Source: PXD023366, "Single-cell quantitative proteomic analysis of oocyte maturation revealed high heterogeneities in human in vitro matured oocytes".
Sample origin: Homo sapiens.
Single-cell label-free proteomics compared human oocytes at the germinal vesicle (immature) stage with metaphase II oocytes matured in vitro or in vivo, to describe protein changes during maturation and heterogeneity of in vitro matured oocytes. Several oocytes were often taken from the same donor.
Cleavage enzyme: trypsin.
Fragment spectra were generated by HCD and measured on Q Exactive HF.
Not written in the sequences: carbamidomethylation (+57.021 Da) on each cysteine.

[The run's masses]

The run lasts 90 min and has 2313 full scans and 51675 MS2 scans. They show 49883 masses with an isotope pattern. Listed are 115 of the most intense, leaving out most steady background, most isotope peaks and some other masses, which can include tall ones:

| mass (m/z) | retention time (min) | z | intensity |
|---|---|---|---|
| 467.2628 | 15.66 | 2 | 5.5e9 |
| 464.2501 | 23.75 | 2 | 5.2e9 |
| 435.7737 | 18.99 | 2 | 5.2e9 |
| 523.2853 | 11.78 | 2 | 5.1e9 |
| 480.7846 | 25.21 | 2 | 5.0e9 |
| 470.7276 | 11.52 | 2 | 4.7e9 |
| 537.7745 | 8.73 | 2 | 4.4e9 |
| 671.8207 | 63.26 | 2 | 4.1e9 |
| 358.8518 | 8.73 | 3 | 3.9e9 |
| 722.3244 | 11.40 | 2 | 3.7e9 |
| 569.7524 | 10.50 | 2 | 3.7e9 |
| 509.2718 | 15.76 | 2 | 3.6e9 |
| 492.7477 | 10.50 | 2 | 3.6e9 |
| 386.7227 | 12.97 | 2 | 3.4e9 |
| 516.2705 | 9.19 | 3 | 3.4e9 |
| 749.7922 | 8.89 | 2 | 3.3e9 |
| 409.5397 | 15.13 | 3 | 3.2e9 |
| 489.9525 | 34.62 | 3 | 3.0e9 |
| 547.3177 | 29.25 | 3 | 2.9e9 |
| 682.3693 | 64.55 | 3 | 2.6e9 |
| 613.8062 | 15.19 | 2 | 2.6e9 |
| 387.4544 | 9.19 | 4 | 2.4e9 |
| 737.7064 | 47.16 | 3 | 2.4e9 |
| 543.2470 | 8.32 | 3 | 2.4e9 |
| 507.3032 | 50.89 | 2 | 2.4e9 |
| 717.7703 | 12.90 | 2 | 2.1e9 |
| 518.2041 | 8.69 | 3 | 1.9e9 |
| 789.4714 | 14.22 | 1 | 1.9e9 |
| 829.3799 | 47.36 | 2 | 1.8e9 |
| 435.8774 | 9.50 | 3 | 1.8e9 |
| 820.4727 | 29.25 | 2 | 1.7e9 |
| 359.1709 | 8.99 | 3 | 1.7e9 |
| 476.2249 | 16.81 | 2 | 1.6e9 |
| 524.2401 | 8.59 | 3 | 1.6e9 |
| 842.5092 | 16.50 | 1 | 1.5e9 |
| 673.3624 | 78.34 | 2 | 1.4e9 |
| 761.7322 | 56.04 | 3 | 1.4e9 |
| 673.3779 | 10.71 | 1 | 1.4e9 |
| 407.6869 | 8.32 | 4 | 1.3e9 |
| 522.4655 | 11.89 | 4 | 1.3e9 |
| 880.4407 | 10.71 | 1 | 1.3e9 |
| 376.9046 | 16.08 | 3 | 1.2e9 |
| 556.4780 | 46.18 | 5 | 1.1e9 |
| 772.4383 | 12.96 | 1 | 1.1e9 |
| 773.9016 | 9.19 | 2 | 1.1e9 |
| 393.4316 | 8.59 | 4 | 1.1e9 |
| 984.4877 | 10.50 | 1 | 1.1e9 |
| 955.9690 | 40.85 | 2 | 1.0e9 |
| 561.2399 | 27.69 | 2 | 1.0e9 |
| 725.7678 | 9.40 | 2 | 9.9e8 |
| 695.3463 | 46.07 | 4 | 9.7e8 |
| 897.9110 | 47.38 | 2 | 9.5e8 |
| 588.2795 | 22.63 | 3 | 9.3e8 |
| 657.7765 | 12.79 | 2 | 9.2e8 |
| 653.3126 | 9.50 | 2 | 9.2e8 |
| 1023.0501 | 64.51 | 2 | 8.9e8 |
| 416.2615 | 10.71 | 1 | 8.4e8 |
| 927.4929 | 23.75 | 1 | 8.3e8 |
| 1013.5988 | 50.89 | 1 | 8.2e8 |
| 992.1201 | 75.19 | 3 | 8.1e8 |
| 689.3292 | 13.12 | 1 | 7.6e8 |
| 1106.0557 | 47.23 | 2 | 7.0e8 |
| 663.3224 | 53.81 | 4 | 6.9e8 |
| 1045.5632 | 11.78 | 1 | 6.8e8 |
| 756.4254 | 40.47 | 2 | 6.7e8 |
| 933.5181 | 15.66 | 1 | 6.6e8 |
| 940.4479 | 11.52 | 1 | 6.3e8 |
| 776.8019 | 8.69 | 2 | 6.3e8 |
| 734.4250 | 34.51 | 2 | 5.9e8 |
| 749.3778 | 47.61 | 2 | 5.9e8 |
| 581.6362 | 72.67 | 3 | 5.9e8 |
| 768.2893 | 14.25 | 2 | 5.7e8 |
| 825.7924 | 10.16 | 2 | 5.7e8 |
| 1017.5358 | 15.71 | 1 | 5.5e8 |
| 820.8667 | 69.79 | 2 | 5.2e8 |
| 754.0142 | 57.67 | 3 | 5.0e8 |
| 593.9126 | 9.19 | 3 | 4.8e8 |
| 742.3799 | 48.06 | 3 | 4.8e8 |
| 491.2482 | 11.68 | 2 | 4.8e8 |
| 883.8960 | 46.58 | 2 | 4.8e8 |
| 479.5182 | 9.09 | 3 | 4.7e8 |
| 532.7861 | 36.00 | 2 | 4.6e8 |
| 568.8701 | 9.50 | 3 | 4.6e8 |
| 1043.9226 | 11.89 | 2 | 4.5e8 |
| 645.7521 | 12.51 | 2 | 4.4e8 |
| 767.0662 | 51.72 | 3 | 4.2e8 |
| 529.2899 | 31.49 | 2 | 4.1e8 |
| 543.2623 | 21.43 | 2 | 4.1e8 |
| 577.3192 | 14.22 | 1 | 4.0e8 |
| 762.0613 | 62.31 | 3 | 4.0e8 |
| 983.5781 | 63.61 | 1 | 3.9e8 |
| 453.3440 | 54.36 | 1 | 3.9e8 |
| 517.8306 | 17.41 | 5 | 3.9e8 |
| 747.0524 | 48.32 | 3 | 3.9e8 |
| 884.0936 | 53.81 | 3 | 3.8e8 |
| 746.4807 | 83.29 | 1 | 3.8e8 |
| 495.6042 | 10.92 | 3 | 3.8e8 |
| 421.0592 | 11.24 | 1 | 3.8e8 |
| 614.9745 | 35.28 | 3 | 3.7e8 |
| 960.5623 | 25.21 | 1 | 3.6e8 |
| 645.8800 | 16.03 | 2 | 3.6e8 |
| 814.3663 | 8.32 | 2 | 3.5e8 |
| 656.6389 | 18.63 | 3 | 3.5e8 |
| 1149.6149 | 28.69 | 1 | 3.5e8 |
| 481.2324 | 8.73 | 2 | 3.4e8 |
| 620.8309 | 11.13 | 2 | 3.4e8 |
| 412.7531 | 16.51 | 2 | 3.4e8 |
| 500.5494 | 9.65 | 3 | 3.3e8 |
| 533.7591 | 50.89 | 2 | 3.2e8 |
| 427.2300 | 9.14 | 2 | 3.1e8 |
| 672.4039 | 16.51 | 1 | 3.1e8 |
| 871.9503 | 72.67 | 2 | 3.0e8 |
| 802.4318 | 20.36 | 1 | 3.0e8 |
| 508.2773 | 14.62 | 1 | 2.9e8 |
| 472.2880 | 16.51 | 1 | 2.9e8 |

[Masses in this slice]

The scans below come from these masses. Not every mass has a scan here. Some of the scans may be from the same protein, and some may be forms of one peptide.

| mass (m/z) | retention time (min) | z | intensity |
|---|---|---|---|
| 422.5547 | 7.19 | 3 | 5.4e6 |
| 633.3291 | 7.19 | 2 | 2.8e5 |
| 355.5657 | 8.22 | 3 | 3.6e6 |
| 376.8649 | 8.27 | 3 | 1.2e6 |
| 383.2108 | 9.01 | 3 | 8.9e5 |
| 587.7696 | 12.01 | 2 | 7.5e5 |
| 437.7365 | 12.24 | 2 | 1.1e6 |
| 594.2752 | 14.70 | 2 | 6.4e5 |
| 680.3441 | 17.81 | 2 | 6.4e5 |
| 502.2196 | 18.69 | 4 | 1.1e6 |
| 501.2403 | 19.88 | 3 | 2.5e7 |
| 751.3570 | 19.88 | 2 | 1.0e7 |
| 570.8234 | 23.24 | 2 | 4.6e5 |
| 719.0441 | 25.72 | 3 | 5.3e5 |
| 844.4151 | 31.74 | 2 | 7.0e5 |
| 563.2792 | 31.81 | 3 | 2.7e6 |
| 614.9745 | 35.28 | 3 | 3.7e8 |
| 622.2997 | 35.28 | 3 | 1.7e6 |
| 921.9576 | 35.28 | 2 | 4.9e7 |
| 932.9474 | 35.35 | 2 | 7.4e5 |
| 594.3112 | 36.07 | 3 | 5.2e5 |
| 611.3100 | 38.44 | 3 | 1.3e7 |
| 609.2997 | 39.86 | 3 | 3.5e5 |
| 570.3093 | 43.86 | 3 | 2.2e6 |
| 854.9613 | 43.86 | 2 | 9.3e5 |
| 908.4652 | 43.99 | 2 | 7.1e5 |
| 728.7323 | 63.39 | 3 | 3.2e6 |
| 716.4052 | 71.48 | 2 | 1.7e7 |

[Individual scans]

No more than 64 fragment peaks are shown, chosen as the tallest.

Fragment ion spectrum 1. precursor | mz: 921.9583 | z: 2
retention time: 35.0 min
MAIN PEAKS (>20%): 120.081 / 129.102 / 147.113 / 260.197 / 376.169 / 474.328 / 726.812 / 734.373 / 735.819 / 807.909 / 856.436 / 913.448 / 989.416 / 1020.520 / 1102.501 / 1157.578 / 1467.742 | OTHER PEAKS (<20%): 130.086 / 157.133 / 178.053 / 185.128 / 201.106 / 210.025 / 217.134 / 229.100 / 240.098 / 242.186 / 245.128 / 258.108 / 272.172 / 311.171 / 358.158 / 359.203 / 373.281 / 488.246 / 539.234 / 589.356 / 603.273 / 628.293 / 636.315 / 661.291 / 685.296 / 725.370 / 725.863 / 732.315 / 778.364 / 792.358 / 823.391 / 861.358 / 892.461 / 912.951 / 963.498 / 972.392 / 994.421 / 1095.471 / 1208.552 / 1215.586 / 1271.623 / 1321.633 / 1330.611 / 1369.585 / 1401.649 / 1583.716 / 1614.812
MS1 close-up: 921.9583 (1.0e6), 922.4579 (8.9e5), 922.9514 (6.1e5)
Peak labels:
- 147.11: y1 +K
- 260.20: y2 +L
- 373.28: y3 +L
- 474.33: y4 +T
- 589.36: y5 +D
- 892.46: y8 +SSE
- 963.50: y9 +A
- 1020.52: y10 +G
- 1157.58: y11 +H
- 1271.62: y12 +N
- 636.32: y12++
- 1467.74: y14 +PV
- 734.37: y14++
- 1614.81: y15 +F
- 807.91: y15++
- 856.44: y16++ +P
- 229.10: b2 +MP
- 376.17: b3 +F
- 823.39: b7
- 1369.59: b13
- 685.30: b13++
- 735.82: b14++ +T
- 1583.72: b15 +L
- 792.36: b15++
- 129.10: y1-H2O
- 130.09: y1-NH3
- 242.19: y2-H2O
- 725.37: y14-H2O++
- 725.86: y14-NH3++
- 358.16: b3-H2O
- 726.81: b14-H2O++
- 201.11: a2
- 912.95: p-H2O++
- 913.45: p-NH3++
- 217.13: int. PF-CO
- 245.13: int. PF
- 311.17: int. PVN
- 120.08: imm(F)
Plausible peptides:
  MPFPVNHGASSEDTLLK (almost certain, 99%)

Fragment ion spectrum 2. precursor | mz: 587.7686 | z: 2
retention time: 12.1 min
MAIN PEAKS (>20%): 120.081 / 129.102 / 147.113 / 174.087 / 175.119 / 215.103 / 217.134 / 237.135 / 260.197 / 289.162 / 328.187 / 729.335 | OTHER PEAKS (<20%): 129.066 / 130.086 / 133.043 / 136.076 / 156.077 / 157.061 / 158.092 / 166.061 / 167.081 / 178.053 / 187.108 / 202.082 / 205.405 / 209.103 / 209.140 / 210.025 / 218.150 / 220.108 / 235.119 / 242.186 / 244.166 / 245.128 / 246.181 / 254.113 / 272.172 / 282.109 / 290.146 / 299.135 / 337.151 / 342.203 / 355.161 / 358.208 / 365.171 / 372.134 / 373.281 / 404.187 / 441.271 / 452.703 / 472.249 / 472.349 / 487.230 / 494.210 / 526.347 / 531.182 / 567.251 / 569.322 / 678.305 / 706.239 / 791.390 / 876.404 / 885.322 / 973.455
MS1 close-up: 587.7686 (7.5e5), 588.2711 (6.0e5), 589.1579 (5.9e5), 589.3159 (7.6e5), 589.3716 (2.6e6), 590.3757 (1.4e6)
Peak labels:
- 147.11: y1 +K
- 358.21: y3 +PN
- 472.25: y4 +N
- 729.34: y6 +PC
- 365.17: y6++
- 876.40: y7 +F
- 973.46: y8 +P
- 487.23: y8++
- 202.08: b2 +NS
- 299.14: b3 +P
- 129.10: y1-H2O
- 130.09: y1-NH3
- 282.11: b3-NH3
- 174.09: a2
- 372.13: int. PCN
- 120.08: imm(F)
- 133.04: imm(C(cam))
Plausible peptides:
  NSPFPCNPNK (almost certain, 99%)

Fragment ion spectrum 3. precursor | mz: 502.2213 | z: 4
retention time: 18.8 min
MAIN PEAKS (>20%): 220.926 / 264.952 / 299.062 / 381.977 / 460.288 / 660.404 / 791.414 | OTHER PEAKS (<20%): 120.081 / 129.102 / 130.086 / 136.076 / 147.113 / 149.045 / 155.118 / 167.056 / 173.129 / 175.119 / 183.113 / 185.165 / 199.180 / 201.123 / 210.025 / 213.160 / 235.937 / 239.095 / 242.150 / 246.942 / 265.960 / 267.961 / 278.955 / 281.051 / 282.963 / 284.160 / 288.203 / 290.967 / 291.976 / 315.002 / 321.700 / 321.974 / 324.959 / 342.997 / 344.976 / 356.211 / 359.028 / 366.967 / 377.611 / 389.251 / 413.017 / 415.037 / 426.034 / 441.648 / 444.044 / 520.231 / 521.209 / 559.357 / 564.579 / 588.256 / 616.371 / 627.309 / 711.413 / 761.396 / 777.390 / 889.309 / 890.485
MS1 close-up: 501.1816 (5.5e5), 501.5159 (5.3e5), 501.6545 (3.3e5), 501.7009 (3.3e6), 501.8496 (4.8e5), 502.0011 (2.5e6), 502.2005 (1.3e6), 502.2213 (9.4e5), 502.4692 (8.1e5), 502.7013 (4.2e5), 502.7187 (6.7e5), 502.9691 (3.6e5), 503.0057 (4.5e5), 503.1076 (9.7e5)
Peak labels: no ion series assigned
Plausible peptides: unassigned

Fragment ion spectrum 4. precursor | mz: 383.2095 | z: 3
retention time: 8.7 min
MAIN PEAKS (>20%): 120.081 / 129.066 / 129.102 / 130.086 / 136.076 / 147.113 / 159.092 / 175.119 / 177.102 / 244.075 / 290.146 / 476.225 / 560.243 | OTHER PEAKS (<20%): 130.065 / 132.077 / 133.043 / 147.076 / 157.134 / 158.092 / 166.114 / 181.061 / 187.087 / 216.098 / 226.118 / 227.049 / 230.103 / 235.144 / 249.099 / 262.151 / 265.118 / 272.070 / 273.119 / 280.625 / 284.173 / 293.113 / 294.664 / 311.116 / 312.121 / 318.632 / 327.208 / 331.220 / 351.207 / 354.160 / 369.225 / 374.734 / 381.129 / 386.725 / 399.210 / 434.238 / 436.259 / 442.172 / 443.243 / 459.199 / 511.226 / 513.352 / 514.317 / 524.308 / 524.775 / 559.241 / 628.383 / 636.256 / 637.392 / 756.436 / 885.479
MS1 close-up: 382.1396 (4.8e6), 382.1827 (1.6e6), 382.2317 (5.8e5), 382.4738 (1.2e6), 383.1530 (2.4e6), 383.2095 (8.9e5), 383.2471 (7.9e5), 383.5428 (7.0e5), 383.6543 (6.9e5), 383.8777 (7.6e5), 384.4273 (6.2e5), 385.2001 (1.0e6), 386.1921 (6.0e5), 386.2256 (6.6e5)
Peak labels:
- 147.11: y1 +K
- 513.35: y4 +RPL
- 628.38: y5 +D
- 756.44: y6 +Q
- 885.48: y7 +E
- 443.24: y7++
- 524.78: y8++ +Y
- 129.10: y1-H2O
- 130.09: y1-NH3
- 434.24: y7-H2O++
- 235.14: a2
- 136.08: imm(Y)
Plausible peptides:
  VYEQDRPLK (almost certain, 98%)

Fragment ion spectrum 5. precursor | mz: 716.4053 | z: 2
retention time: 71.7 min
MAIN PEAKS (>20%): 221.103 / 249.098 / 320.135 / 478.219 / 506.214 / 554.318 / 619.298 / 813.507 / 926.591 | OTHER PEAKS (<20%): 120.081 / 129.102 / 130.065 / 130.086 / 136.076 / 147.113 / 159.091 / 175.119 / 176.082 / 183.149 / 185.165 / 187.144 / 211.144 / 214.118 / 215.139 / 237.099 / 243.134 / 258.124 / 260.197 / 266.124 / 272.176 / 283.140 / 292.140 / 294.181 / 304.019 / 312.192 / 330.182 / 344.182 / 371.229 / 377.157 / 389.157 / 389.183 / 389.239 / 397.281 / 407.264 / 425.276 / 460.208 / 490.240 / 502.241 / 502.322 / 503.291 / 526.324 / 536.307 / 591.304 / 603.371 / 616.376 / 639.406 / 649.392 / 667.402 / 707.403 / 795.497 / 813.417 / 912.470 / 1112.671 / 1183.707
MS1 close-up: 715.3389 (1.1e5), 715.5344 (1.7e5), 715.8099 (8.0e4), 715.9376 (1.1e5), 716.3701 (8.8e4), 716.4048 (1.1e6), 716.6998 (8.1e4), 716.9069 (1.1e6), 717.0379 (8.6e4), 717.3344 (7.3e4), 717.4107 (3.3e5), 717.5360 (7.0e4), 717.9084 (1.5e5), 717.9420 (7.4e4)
Peak labels:
- 147.11: y1 +K
- 260.20: y2 +I
- 389.24: y3 +E
- 502.32: y4 +I
- 603.37: y5 +T
- 813.51: y7 +PL
- 926.59: y8 +L
- 1112.67: y9 +W
- 1183.71: y10 +A
- 249.10: b2 +(-17.03)-QH
- 320.14: b3 +A
- 506.21: b4 +W
- 619.30: b5 +L
- 129.10: y1-H2O
- 130.09: y1-NH3
- 371.23: y3-H2O
- 795.50: y7-H2O
- 912.47: b8-H2O
- 221.10: a2
- 292.14: a3
- 478.22: a4
- 591.30: a5
- 707.40: p-H2O++
- 183.15: int. LP-CO
- 187.14: int. LT-CO
- 211.14: int. LP
- 215.14: int. LT
- 243.13: int. IE
- 258.12: int. AW
- 294.18: int. PLT-H2O
- 312.19: int. PLT
- 344.18: int. TIE
- 425.28: int. LPLT
- 554.32: int. PLTIE
- 667.40: int. PLTIEI
- 159.09: imm(W)
Plausible peptides:
  (-17.03)-QHAWLPLTIEIK (almost certain, 99%)

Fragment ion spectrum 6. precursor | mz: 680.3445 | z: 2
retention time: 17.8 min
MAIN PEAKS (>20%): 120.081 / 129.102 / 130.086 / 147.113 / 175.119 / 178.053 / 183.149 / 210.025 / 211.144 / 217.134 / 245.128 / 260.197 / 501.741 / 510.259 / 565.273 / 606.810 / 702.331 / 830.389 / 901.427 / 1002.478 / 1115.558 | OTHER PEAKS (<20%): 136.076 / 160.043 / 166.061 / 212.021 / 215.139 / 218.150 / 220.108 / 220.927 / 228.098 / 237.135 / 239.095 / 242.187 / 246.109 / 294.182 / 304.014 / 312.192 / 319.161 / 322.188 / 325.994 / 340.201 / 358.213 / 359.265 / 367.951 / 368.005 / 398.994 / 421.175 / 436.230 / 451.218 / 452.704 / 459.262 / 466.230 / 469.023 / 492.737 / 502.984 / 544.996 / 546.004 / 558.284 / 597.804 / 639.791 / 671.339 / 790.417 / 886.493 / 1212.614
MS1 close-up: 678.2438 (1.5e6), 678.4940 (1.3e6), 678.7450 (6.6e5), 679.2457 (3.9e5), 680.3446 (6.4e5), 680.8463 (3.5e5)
Peak labels:
- 175.12: y1 +R
- 322.19: y2 +F
- 436.23: y3 +N
- 565.27: y4 +E
- 702.33: y5 +H
- 830.39: y6 +Q
- 901.43: y7 +A
- 451.22: y7++
- 1002.48: y8 +T
- 501.74: y8++
- 1115.56: y9 +L
- 558.28: y9++
- 1212.61: y10 +P
- 606.81: y10++
- 245.13: b2 +FP
- 358.21: b3 +L
- 459.26: b4 +T
- 492.74: y8-H2O++
- 597.80: y10-H2O++
- 340.20: b3-H2O
- 217.13: a2
- 671.34: p-H2O++
- 183.15: int. PL-CO
- 211.14: int. PL
- 215.14: int. LT
- 294.18: int. PLT-H2O
- 312.19: int. PLT
- 120.08: imm(F)
Plausible peptides:
  FPLTAQHENFR (almost certain, 99%)

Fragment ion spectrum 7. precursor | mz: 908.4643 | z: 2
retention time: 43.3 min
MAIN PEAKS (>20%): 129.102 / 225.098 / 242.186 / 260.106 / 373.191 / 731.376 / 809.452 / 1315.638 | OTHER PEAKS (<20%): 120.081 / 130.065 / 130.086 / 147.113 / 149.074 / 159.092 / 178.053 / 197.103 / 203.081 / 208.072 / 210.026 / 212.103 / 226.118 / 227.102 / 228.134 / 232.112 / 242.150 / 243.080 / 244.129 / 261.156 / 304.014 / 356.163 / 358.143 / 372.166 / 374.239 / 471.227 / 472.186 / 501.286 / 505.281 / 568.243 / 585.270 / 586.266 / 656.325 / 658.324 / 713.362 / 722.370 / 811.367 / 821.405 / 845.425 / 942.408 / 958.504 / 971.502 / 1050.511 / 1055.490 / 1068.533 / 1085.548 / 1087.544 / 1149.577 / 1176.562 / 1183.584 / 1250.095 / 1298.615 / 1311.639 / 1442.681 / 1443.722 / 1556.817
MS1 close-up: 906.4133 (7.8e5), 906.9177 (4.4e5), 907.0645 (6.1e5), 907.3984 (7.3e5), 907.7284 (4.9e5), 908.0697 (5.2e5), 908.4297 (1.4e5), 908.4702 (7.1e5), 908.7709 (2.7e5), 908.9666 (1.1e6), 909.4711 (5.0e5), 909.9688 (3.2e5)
Peak labels:
- 147.11: y1 +K
- 261.16: y2 +N
- 374.24: y3 +L
- 505.28: y4 +M
- 731.38: y6 +PE
- 845.43: y7 +N
- 958.50: y8 +I
- 1087.54: y9 +E
- 1315.64: y11 +PM
- 658.32: y11++
- 1443.72: y12 +K
- 722.37: y12++
- 1556.82: y13 +L
- 260.11: b2 +MQ
- 373.19: b3 +L
- 501.29: b4 +K
- 971.50: b8
- 1085.55: b9 +N
- 1311.64: b11 +PE
- 656.33: b11++
- 1442.68: b12 +M
- 129.10: y1-H2O
- 130.09: y1-NH3
- 244.13: y2-NH3
- 713.36: y6-H2O
- 1298.62: y11-NH3
- 243.08: b2-NH3
- 356.16: b3-NH3
- 232.11: a2
- 212.10: int. NP
- 227.10: int. PE
- 228.13: int. IN
- 242.15: int. QL
- 242.19: int. LK
- 358.14: int. PME
- 471.23: int. PMEI
- 472.19: int. NPEM
- 585.27: int. PMEIN
Plausible peptides:
  MQLKPMEINPEMLNK (almost certain, 99%)

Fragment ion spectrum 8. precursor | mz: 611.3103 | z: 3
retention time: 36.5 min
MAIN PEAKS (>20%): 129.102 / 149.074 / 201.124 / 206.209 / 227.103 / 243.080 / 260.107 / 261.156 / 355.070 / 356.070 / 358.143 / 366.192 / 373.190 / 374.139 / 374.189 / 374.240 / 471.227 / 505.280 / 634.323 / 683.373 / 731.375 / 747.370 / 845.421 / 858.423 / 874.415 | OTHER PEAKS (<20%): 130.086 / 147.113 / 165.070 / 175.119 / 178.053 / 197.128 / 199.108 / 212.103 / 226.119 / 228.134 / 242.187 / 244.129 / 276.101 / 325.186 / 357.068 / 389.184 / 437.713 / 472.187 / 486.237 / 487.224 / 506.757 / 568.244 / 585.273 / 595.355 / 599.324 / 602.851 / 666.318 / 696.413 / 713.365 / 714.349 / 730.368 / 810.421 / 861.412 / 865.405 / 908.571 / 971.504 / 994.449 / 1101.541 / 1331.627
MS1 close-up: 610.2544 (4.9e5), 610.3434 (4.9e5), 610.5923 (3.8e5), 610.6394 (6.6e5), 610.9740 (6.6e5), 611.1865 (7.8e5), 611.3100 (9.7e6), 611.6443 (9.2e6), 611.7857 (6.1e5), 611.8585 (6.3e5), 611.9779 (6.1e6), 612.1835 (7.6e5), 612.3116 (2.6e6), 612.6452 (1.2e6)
Against scan 7, the neutral mass is about 16.00 Da heavier. Recurring here: scan 7's b2, b3, y1, y2, y3, y4, y6 and y7. Moved by the same mass, divided by the ion's charge: that scan's b9 to 1101.54, y11 to 1331.63, y11++ to 666.32, y12++ to 730.37.
Peak labels:
- 147.11: y1 +K
- 261.16: y2 +N
- 374.24: y3 +L
- 505.28: y4 +M
- 634.32: y5 +E
- 731.38: y6 +P
- 366.19: y6++
- 845.42: y7 +N
- 1331.63: y11
- 666.32: y11++
- 730.37: y12++ +K
- 260.11: b2 +MQ
- 373.19: b3 +L
- 874.42: b7
- 437.71: b7++
- 1101.54: b9 +IN
- 129.10: y1-H2O
- 130.09: y1-NH3
- 244.13: y2-NH3
- 713.37: y6-H2O
- 714.35: y6-NH3
- 243.08: b2-NH3
- 810.42: b7-CH4SO
- 325.19: int. INP
- 358.14: int. PEM
- 374.14: int. PM(+15.99)E
- 471.23: int. PEML
- 472.19: int. NPEM
- 487.22: int. PM(+15.99)EI
- 585.27: int. PEMLN
Plausible peptides:
  MQLKPM(+15.99)EINPEMLNK (almost certain, 99%)

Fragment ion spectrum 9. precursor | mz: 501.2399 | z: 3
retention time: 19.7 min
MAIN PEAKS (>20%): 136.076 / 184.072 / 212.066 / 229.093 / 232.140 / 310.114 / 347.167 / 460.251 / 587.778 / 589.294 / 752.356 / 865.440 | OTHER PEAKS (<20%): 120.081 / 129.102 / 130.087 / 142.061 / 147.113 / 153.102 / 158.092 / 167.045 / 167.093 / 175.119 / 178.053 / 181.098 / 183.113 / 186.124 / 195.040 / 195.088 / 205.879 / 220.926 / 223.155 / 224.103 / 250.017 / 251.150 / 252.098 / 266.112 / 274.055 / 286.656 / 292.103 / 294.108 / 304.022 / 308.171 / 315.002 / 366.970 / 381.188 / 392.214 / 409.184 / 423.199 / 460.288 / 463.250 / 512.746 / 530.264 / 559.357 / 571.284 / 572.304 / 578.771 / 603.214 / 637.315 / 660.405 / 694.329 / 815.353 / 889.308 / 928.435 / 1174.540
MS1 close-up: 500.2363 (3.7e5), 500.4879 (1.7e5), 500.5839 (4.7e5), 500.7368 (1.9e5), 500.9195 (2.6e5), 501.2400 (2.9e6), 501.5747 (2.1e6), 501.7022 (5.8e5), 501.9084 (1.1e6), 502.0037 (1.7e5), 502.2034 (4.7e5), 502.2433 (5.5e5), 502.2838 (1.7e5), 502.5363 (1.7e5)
Peak labels:
- 175.12: y1 +R
- 232.14: y2 +G
- 347.17: y3 +D
- 460.25: y4 +L
- 589.29: y5 +E
- 752.36: y6 +Y
- 865.44: y7 +L
- 530.26: y9++ +GH
- 1174.54: y10 +D
- 587.78: y10++
- 637.32: y11++ +V
- 694.33: y12++ +N
- 229.09: b2 +NN
- 158.09: y1-NH3
- 571.28: y5-H2O
- 578.77: y10-H2O++
- 212.07: b2-NH3
- 167.09: int. GH-CO
- 195.09: int. GH
- 223.16: int. HL-CO
- 251.15: int. HL
- 308.17: int. GHL
- 310.11: int. DGH
- 409.18: int. VDGH
- 423.20: int. DGHL
- 136.08: imm(Y)
Plausible peptides:
  NNVDGHLYELDGR (almost certain, 99%)

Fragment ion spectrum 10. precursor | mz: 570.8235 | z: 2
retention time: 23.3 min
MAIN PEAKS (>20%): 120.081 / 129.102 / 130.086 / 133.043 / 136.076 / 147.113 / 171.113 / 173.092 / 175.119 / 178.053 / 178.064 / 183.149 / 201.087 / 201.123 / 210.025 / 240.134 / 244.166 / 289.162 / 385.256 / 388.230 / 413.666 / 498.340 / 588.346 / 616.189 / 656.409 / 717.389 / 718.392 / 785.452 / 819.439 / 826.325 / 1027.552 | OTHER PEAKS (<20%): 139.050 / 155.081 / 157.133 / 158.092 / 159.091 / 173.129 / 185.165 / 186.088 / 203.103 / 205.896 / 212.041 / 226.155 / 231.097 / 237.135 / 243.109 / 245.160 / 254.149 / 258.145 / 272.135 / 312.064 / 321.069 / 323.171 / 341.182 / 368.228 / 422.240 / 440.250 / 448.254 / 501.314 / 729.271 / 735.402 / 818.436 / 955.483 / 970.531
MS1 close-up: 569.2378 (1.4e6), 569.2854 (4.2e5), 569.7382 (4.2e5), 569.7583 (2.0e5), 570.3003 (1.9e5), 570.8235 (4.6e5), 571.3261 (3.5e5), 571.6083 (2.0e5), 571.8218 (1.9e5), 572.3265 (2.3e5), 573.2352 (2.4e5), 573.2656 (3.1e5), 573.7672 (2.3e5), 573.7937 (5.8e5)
Peak labels:
- 175.12: y1 +R
- 385.26: y3 +PL
- 498.34: y4 +L
- 656.41: y6 +SA
- 785.45: y7 +E
- 970.53: y9 +GQ
- 1027.55: y10 +G
- 171.11: b2 +IG
- 158.09: y1-NH3
- 368.23: y3-NH3
- 448.25: y8-H2O++
- 243.11: int. GGQ
Plausible peptides:
  IGGQESALPLR (almost certain, 99%)

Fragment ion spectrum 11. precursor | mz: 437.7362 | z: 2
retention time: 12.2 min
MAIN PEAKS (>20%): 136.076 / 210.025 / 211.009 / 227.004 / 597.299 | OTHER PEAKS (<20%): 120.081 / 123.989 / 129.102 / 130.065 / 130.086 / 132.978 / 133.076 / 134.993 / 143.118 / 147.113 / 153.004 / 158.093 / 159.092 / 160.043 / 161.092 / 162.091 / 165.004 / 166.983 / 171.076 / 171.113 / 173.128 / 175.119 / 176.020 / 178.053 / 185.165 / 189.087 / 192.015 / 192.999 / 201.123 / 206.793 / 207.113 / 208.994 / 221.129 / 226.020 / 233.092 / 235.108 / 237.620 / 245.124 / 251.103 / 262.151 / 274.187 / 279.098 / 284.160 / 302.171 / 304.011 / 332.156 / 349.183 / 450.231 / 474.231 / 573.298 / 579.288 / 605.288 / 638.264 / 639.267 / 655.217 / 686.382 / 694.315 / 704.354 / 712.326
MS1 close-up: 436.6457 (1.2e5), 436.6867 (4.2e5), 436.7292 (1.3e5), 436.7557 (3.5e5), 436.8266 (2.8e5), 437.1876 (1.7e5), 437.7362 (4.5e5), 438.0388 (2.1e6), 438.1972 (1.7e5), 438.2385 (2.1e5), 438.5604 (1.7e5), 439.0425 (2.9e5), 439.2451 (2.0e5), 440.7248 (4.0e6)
Peak labels:
- 175.12: y1 +R
- 262.15: y2 +S
- 474.23: y4 +PD
- 237.62: y4++
- 573.30: y5 +V
- 686.38: y6 +L
- 189.09: b2 +TS
- 302.17: b3 +L
- 158.09: y1-NH3
- 245.12: y2-NH3
- 171.08: b2-H2O
- 284.16: b3-H2O
- 161.09: a2
Plausible peptides:
  TSLVPDSR (highly likely, 90%)

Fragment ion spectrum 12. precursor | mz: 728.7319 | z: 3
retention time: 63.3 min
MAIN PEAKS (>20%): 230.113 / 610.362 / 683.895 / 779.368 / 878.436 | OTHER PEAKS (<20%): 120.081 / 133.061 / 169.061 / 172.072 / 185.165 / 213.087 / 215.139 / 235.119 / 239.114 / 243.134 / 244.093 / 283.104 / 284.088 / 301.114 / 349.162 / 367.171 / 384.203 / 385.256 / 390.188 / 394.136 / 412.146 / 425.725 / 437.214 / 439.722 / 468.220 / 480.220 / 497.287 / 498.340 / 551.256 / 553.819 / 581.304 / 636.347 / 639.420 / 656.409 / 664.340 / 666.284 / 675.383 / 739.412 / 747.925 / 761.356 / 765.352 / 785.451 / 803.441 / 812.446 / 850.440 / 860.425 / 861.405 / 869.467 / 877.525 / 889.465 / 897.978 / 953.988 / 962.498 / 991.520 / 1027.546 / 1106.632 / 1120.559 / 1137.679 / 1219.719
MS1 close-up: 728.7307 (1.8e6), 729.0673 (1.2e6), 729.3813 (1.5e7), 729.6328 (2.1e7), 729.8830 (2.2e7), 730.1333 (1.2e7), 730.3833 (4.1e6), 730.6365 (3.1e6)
Against scan 10, the neutral mass is about 1043.54 Da heavier. The peaks in common include that scan's y3, y4, y6, y7 and y10.
Peak labels:
- 385.26: y3 +PLR
- 498.34: y4 +L
- 656.41: y6 +SA
- 785.45: y7 +E
- 1027.55: y10 +GGQ
- 384.20: b3 +VFH
- 497.29: b4 +L
- 636.35: b12++
- 120.08: imm(F)
Plausible peptides:
  VFHLPTTTFIGGQESALPLR (highly likely, 90%)

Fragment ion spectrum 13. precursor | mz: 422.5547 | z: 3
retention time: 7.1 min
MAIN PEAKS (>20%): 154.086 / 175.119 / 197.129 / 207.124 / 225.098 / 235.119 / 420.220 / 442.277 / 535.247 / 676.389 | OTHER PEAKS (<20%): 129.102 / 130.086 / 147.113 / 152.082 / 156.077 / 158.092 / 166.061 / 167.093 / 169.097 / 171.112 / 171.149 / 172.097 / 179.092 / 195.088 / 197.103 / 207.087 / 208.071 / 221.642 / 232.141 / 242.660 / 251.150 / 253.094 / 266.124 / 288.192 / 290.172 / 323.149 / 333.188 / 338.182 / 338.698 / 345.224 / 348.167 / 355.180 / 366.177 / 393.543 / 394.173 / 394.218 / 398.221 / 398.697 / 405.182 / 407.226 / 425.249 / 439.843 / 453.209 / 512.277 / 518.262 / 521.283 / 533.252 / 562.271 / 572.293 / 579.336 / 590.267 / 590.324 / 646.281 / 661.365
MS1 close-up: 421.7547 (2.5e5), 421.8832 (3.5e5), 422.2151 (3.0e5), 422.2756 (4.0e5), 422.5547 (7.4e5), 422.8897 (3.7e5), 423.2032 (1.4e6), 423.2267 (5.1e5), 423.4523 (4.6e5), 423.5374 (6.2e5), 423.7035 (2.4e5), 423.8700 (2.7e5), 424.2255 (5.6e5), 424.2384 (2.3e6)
Peak labels:
- 175.12: y1 +R
- 345.22: y3 +AV
- 442.28: y4 +P
- 221.64: y4++
- 579.34: y5 +H
- 290.17: y5++
- 676.39: y6 +P
- 338.70: y6++
- 407.23: y7++ +H
- 521.28: y9++ +LD
- 393.54: y10+++ +H
- 225.10: b2 +SH
- 338.18: b3 +L
- 453.21: b4 +D
- 590.27: b5 +H
- 158.09: y1-NH3
- 425.25: y4-NH3
- 512.28: y9-H2O++
- 207.09: b2-H2O
- 197.10: a2
- 562.27: a5
- 169.10: int. PA
- 171.11: int. AV
- 207.12: int. HP-CO
- 235.12: int. HP
- 251.15: int. HL
- 253.09: int. DH
- 366.18: int. HLD
Plausible peptides:
  SHLDHPHPAVR (almost certain, 99%)

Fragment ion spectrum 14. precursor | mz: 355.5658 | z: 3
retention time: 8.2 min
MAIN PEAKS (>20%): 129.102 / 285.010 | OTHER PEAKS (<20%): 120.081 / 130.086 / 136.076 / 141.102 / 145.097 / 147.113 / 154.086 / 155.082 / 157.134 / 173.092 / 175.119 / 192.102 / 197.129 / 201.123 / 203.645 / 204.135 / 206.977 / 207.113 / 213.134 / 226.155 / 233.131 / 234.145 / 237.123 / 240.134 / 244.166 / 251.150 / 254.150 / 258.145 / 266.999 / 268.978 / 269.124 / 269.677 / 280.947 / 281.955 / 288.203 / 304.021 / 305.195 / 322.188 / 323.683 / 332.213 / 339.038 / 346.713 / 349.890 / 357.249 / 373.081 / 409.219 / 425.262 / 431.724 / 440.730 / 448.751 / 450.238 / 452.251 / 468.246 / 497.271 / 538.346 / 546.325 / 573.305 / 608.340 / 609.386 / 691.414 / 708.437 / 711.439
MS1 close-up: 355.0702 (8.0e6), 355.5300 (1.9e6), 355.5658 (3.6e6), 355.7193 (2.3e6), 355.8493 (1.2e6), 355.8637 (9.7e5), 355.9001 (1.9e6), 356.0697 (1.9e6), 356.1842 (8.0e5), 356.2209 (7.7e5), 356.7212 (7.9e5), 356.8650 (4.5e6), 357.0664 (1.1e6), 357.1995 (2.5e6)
Peak labels:
- 147.11: y1 +K
- 244.17: y2 +P
- 357.25: y3 +L
- 711.44: y7
- 129.10: b2++ +KK
- 226.16: b4++ +PP
- 708.44: b7 +GSL
- 130.09: y1-NH3
- 691.41: b7-NH3
- 349.89: p-NH3+++
Plausible peptides:
  KKPPGSLLPK (almost certain, 99%)

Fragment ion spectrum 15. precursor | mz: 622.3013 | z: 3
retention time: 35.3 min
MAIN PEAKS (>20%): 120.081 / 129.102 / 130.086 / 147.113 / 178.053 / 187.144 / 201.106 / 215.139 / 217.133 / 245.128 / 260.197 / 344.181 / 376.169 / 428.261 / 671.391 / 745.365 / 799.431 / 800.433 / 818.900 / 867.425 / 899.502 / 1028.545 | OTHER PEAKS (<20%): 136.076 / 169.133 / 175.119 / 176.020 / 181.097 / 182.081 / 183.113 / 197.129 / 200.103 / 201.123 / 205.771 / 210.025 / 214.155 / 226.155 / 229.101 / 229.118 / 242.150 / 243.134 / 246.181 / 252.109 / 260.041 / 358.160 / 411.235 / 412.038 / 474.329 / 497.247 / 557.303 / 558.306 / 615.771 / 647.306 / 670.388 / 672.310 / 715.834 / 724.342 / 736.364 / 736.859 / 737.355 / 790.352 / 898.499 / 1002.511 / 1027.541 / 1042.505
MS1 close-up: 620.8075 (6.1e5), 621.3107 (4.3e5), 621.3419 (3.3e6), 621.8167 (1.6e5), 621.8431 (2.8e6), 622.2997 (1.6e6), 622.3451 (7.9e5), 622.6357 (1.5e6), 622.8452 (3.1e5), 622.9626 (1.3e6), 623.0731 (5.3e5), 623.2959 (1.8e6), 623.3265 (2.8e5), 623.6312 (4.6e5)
Against scan 1, this peptide measures about 21.98 Da heavier. Recurring here: scan 1's b2, b3, y1, y2 and y4. Shifted by that mass, divided by the ion's charge: scan 1's y10 to 1042.51, y12++ to 647.31, y14++ to 745.37, y15++ to 818.90, y16++ to 867.43.
Peak labels:
- 147.11: y1 +K
- 260.20: y2 +L
- 187.14: y3++ +L
- 474.33: y4 +T
- 1042.51: y10
- 647.31: y12++ +NH
- 745.37: y14++ +PV
- 497.25: y14+++
- 818.90: y15++ +F
- 867.43: y16++ +P
- 229.10: b2 +MP
- 376.17: b3 +F
- 129.10: y1-H2O
- 130.09: y1-NH3
- 736.36: y14-H2O++
- 736.86: y14-NH3++
- 358.16: b3-H2O
- 201.11: a2
- 120.08: imm(F)
- 737.36: y14-NH3++ 13C
Plausible peptides:
  MPFPVNHGASSEDTLLK with a sodium ion in place of a proton (+21.982 Da); the site is not settled (highly likely, 90%)

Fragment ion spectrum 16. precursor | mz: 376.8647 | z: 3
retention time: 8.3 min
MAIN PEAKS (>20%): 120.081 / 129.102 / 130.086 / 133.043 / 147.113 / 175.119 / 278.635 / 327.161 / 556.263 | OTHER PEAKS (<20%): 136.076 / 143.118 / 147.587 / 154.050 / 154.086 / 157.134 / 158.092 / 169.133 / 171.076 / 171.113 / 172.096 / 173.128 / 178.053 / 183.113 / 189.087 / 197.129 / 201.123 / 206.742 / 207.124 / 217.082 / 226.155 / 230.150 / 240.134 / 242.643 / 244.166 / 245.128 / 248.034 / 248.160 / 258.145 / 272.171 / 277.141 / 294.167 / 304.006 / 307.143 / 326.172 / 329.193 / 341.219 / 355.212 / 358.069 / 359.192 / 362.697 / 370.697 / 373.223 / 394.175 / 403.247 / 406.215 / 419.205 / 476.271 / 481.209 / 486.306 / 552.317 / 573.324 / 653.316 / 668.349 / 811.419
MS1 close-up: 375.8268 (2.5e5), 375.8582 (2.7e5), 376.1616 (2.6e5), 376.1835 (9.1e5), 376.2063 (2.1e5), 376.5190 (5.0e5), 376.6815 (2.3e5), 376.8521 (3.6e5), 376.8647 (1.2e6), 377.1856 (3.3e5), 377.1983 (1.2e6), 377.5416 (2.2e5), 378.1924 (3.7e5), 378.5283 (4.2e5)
Peak labels:
- 147.11: y1 +K
- 248.16: y2 +T
- 476.27: y4 +VE
- 573.32: y5 +P
- 294.17: b2 +HR
- 147.59: b2++
- 556.26: b4 +FD
- 278.64: b4++
- 653.32: b5 +P
- 327.16: b5++
- 129.10: y1-H2O
- 130.09: y1-NH3
- 230.15: y2-H2O
- 359.19: y3-H2O
- 277.14: b2-NH3
- 169.13: int. PV-CO
- 197.13: int. PV
- 326.17: int. PVE
- 419.21: int. RFD
- 120.08: imm(F)
Plausible peptides:
  HRFDPVETK (almost certain, 99%)

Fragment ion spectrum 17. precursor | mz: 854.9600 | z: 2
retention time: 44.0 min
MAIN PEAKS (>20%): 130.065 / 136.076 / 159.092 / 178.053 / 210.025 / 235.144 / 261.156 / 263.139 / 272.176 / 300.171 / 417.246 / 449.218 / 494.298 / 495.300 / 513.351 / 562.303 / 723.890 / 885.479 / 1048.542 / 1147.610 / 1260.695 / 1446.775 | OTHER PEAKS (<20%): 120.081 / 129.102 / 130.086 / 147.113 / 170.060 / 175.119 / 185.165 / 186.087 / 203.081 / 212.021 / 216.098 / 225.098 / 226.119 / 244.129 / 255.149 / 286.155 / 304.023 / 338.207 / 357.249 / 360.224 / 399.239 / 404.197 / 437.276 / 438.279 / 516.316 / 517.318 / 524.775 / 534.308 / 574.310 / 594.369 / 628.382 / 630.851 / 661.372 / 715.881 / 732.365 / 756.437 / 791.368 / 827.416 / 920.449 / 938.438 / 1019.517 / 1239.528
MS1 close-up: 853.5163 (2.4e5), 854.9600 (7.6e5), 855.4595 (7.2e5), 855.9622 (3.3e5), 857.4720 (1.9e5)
Against scan 4, the neutral mass is about 561.30 Da heavier. The peaks in common include that scan's y1, y4, y5, y6, y7 and y8++. Moved by the same mass, divided by the ion's charge: scan 4's y7++ to 723.89 (y11++ here).
Peak labels:
- 147.11: y1 +K
- 357.25: y3 +PL
- 513.35: y4 +R
- 628.38: y5 +D
- 756.44: y6 +Q
- 885.48: y7 +E
- 1048.54: y8 +Y
- 524.78: y8++
- 1147.61: y9 +V
- 574.31: y9++
- 1260.70: y10 +L
- 630.85: y10++
- 1446.78: y11 +W
- 723.89: y11++
- 263.14: b2 +YV
- 449.22: b3 +W
- 562.30: b4 +L
- 661.37: b5 +V
- 129.10: y1-H2O
- 130.09: y1-NH3
- 235.14: a2
- 534.31: a4
- 272.18: int. WL-CO
- 286.16: int. VW
- 300.17: int. WL
- 399.24: int. VWL
- 136.08: imm(Y)
- 159.09: imm(W)
Plausible peptides:
  YVWLVYEQDRPLK (almost certain, 99%)

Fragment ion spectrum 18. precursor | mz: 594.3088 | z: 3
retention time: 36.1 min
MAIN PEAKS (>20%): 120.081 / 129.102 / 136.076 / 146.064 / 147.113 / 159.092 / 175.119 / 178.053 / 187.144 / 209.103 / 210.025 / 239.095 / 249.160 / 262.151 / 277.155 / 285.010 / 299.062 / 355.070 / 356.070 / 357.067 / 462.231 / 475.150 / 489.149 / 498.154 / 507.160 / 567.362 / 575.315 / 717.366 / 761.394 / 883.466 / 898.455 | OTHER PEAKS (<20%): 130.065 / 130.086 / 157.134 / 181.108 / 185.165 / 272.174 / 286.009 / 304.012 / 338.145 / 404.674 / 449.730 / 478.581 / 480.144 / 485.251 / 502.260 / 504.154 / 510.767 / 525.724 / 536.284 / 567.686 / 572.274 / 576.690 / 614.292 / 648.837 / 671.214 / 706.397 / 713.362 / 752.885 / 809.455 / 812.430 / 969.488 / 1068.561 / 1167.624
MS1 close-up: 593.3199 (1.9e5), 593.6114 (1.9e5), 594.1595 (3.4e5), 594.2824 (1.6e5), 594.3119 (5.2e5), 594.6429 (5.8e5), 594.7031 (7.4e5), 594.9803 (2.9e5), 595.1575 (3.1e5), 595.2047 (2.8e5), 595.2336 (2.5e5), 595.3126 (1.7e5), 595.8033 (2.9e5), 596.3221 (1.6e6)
Peak labels:
- 175.12: y1 +R
- 262.15: y2 +S
- 462.23: y4 +AE
- 575.32: y5 +I
- 761.39: y6 +W
- 898.46: y7 +H
- 449.73: y7++
- 969.49: y8 +A
- 1068.56: y9 +V
- 1167.62: y10 +V
- 648.84: y11++ +E
- 717.37: y12++ +H
- 478.58: y12+++
- 752.89: y13++ +A
- 502.26: y13+++
- 277.16: b2 +LY
- 485.25: b4 +AH
- 614.29: b5 +E
- 713.36: b6 +V
- 812.43: b7 +V
- 883.47: b8 +A
- 510.77: b9++ +H
- 249.16: a2
- 338.15: int. AHE
- 136.08: imm(Y)
- 159.09: imm(W)
Plausible peptides:
  LYAHEVVAHWIAESR (almost certain, 99%)

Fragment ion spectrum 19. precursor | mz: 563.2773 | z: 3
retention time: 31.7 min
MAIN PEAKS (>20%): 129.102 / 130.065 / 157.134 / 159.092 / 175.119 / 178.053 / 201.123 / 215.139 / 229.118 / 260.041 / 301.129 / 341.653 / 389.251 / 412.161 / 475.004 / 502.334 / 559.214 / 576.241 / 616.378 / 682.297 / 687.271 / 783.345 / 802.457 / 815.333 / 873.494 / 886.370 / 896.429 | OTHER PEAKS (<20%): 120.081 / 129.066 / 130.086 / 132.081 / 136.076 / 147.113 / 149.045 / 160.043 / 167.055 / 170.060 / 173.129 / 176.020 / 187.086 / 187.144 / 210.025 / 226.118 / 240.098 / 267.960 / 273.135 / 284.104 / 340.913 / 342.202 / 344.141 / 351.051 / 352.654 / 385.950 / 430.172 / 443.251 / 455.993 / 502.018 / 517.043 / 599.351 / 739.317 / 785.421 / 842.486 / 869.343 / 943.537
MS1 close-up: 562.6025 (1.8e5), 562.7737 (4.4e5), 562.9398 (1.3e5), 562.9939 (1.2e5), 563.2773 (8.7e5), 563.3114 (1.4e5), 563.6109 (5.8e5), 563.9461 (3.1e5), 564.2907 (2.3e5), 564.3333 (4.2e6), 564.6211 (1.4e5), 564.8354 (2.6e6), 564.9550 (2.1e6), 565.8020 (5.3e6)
Peak labels:
- 175.12: y1 +R
- 389.25: y3 +TL
- 502.33: y4 +I
- 616.38: y5 +N
- 802.46: y6 +W
- 873.49: y7 +A
- 301.13: b2 +HY
- 430.17: b3 +E
- 559.21: b4 +E
- 687.27: b5 +Q
- 344.14: b5++
- 815.33: b6 +Q
- 886.37: b7 +A
- 599.35: y5-NH3
- 412.16: b3-H2O
- 869.34: b7-NH3
- 273.14: a2
- 187.14: int. IT-CO
- 215.14: int. IT
- 136.08: imm(Y)
- 159.09: imm(W)
Plausible peptides:
  HYEEQQAWNITLR (almost certain, 99%)

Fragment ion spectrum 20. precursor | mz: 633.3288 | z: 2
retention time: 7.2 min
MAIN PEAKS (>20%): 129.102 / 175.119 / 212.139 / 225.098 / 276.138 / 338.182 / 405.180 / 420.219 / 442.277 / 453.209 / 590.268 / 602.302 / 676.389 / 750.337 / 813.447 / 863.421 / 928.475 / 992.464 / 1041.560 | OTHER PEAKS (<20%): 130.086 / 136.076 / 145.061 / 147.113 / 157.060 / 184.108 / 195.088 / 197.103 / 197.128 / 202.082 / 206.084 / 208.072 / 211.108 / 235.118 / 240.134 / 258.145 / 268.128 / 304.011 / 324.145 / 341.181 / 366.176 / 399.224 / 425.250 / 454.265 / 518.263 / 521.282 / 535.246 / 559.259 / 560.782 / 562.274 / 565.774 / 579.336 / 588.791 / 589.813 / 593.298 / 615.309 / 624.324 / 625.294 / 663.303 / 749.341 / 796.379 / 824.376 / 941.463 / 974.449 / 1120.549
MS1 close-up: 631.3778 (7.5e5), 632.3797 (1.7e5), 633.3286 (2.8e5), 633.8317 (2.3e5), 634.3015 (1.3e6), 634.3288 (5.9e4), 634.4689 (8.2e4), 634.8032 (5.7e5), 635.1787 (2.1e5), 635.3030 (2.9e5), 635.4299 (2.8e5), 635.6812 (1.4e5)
The same neutral mass as scan 13, in a different charge state and at about the same time. Recurring here: scan 13's b3, b4, b5, y1, y4, y5, y6 and y9++.
Peak labels:
- 175.12: y1 +R
- 442.28: y4 +PAV
- 579.34: y5 +H
- 676.39: y6 +P
- 813.45: y7 +H
- 928.48: y8 +D
- 1041.56: y9 +L
- 521.28: y9++
- 589.81: y10++ +H
- 225.10: b2 +SH
- 338.18: b3 +L
- 453.21: b4 +D
- 590.27: b5 +H
- 824.38: b7 +PH
- 992.46: b9 +PA
- 425.25: y4-NH3
- 974.45: b9-H2O
- 197.10: a2
- 562.27: a5
- 796.38: a7
- 624.32: p-H2O++
- 235.12: int. HP
- 366.18: int. HLD
Plausible peptides:
  SHLDHPHPAVR (almost certain, 99%)

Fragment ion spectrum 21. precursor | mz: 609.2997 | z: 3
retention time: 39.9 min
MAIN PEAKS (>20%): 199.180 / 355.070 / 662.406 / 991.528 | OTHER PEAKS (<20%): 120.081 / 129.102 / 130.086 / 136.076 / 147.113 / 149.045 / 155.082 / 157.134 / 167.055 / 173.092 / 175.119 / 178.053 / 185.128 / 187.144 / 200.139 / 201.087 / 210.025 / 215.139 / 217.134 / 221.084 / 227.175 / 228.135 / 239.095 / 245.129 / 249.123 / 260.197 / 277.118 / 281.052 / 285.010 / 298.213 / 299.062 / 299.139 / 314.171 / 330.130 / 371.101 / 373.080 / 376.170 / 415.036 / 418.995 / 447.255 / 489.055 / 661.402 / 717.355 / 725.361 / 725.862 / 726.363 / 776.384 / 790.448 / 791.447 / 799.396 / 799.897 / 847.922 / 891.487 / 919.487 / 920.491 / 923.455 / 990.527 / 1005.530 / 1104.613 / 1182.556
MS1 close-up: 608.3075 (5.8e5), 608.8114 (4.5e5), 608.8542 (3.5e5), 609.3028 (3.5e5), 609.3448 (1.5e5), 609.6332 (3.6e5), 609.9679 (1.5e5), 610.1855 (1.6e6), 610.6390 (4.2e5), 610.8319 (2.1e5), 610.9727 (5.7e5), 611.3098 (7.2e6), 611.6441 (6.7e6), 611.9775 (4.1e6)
Peak labels:
- 147.11: y1 +K
- 260.20: y2 +L
- 187.14: y3++ +L
- 725.86: y14++
- 799.40: y15++ +F
- 847.92: y16++ +P
- 376.17: b3 +MPF
- 129.10: y1-H2O
- 130.09: y1-NH3
- 717.36: y14-NH3++
- 120.08: imm(F)
- 726.36: y14++ 13C
- 799.90: y15++ 13C
Plausible peptides:
  MPFPVN(-17.03)HGASSEDTLLK (less likely, 30%)
  something else (more likely than not, 70%)

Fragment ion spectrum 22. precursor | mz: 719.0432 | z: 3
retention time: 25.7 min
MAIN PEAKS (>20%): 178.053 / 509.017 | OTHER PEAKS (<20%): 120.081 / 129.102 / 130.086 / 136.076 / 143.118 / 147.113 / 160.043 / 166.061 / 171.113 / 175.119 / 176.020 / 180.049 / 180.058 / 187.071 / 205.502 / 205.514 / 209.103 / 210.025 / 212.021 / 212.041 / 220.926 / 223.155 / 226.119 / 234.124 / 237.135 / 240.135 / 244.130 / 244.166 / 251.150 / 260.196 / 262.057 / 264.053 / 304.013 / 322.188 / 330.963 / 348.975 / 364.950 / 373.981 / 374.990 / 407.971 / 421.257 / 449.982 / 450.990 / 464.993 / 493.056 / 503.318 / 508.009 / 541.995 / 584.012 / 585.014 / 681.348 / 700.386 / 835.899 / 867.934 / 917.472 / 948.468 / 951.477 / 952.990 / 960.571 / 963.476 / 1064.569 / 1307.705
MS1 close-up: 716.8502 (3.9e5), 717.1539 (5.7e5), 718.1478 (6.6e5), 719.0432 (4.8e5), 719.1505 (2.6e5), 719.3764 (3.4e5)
Peak labels:
- 147.11: y1 +K
- 260.20: y2 +L
- 503.32: y5 +GSV
- 951.48: y9
- 1064.57: y10 +L
- 867.93: y16++
- 917.47: y17++ +V
- 952.99: y18++ +A
- 681.35: y19+++ +H
- 251.15: b2 +IH
- 322.19: b3 +A
- 421.26: b4 +V
- 948.47: b18++
- 129.10: y1-H2O
- 130.09: y1-NH3
- 223.16: a2
- 226.12: int. GSV-H2O
- 244.13: int. GSV
- 120.08: imm(F)
Plausible peptides:
  IHAVANNQDKLGFEDGSVLK (almost certain, 99%)

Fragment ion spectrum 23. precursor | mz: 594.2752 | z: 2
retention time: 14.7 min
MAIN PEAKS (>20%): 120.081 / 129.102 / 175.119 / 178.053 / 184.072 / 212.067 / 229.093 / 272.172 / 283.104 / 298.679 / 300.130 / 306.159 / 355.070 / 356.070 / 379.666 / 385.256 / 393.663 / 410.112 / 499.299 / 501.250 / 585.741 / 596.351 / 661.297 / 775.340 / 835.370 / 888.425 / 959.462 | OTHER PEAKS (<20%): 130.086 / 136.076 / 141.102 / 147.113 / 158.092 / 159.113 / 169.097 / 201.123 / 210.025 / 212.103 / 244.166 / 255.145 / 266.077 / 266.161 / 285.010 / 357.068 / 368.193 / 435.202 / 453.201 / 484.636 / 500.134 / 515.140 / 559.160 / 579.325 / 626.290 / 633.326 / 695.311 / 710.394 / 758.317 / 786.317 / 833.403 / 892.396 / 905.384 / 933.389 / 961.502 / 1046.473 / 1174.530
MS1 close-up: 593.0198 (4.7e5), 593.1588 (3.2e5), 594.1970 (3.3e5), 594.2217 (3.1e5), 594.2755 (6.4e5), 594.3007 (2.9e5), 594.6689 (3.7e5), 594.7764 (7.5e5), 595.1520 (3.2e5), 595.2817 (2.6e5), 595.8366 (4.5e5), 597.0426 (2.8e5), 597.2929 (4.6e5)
Peak labels:
- 175.12: y1 +R
- 306.16: y2 +M
- 435.20: y3 +E
- 661.30: y5 +PE
- 775.34: y6 +N
- 888.43: y7 +L
- 959.46: y8 +A
- 229.09: b2 +NN
- 300.13: b3 +A
- 158.09: y1-NH3
- 758.32: y6-NH3
- 212.07: b2-NH3
- 283.10: b3-NH3
Plausible peptides:
  NNALNPEEMR (highly likely, 90%)

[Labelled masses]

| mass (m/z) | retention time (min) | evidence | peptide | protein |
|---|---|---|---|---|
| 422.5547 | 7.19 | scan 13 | SHLDHPHPAVR | NLRP4 |
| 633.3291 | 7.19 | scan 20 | SHLDHPHPAVR | NLRP4 |
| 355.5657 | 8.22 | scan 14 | KKPPGSLLPK | ACAD11 |
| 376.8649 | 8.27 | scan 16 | HRFDPVETK | ERO1B |
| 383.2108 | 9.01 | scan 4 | VYEQDRPLK | PEBP1 |
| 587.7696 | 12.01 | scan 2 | NSPFPCNPNK | PLB1 |
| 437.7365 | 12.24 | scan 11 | TSLVPDSR | AGFG2 |
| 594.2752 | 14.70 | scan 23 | NNALNPEEMR | KPNA6 |
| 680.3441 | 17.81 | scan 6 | FPLTAQHENFR | UCHL1 |
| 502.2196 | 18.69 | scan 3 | not assigned | - |
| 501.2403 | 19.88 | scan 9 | NNVDGHLYELDGR | UCHL1 |
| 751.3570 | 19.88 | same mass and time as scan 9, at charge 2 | NNVDGHLYELDGR | UCHL1 |
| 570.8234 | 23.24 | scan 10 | IGGQESALPLR | OGDH |
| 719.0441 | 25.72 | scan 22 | IHAVANNQDKLGFEDGSVLK | UCHL1 |
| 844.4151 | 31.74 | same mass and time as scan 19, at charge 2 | HYEEQQAWNITLR | NLRP4 |
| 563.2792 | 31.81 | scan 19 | HYEEQQAWNITLR | NLRP4 |
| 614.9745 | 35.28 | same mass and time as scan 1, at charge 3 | MPFPVNHGASSEDTLLK | UCHL1 |
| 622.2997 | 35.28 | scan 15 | MPFPVNHGASSEDTLLK with a sodium ion in place of a proton (+21.982 Da) (unlocalised) | UCHL1 |
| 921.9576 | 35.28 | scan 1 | MPFPVNHGASSEDTLLK | UCHL1 |
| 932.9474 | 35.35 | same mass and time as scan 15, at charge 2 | MPFPVNHGASSEDTLLK plus a sodium ion in place of a proton (+21.982 Da), site not determined | UCHL1 |
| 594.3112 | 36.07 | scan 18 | LYAHEVVAHWIAESR | ACAD11 |
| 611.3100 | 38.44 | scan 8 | MQLKPM(+15.99)EINPEMLNK | UCHL1 |
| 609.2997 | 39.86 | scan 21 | MPFPVN(-17.03)HGASSEDTLLK (only a guess) | UCHL1, if the peptide is right |
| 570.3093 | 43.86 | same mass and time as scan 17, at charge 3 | YVWLVYEQDRPLK | PEBP1 |
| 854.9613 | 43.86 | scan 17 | YVWLVYEQDRPLK | PEBP1 |
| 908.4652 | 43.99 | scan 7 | MQLKPMEINPEMLNK | UCHL1 |
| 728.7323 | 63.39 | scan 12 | VFHLPTTTFIGGQESALPLR | OGDH |
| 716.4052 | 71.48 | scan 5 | (-17.03)-QHAWLPLTIEIK | TCL1A |

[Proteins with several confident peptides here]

- Scans 1, 6, 7, 8, 9, 15 and 22: 5 peptides of Ubiquitin carboxyl-terminal hydrolase isozyme L1 (UCHL1, P09936). These scans cover residues 1-15, 53-63, 96-115 and 166-195 of its 223 residues. Scan 21 may belong here too.
- Scans 4 and 17: 2 peptides of Phosphatidylethanolamine-binding protein 1 (PEBP1, P30086). These scans cover residues 120-132 of its 187 residues.
- Scans 10 and 12: 2 peptides of 2-oxoglutarate dehydrogenase complex component E1 (OGDH, Q02218). These scans cover residues 185-204 of its 1023 residues.
- Scans 13, 19 and 20: 2 peptides of NACHT, LRR and PYD domains-containing protein 4 (NLRP4, Q96MN2). These scans cover residues 62-74 and 468-478 of its 994 residues.
- Scans 14 and 18: 2 peptides of Acyl-CoA dehydrogenase family member 11 (ACAD11, Q709F0). These scans cover residues 71-80 and 664-678 of its 780 residues.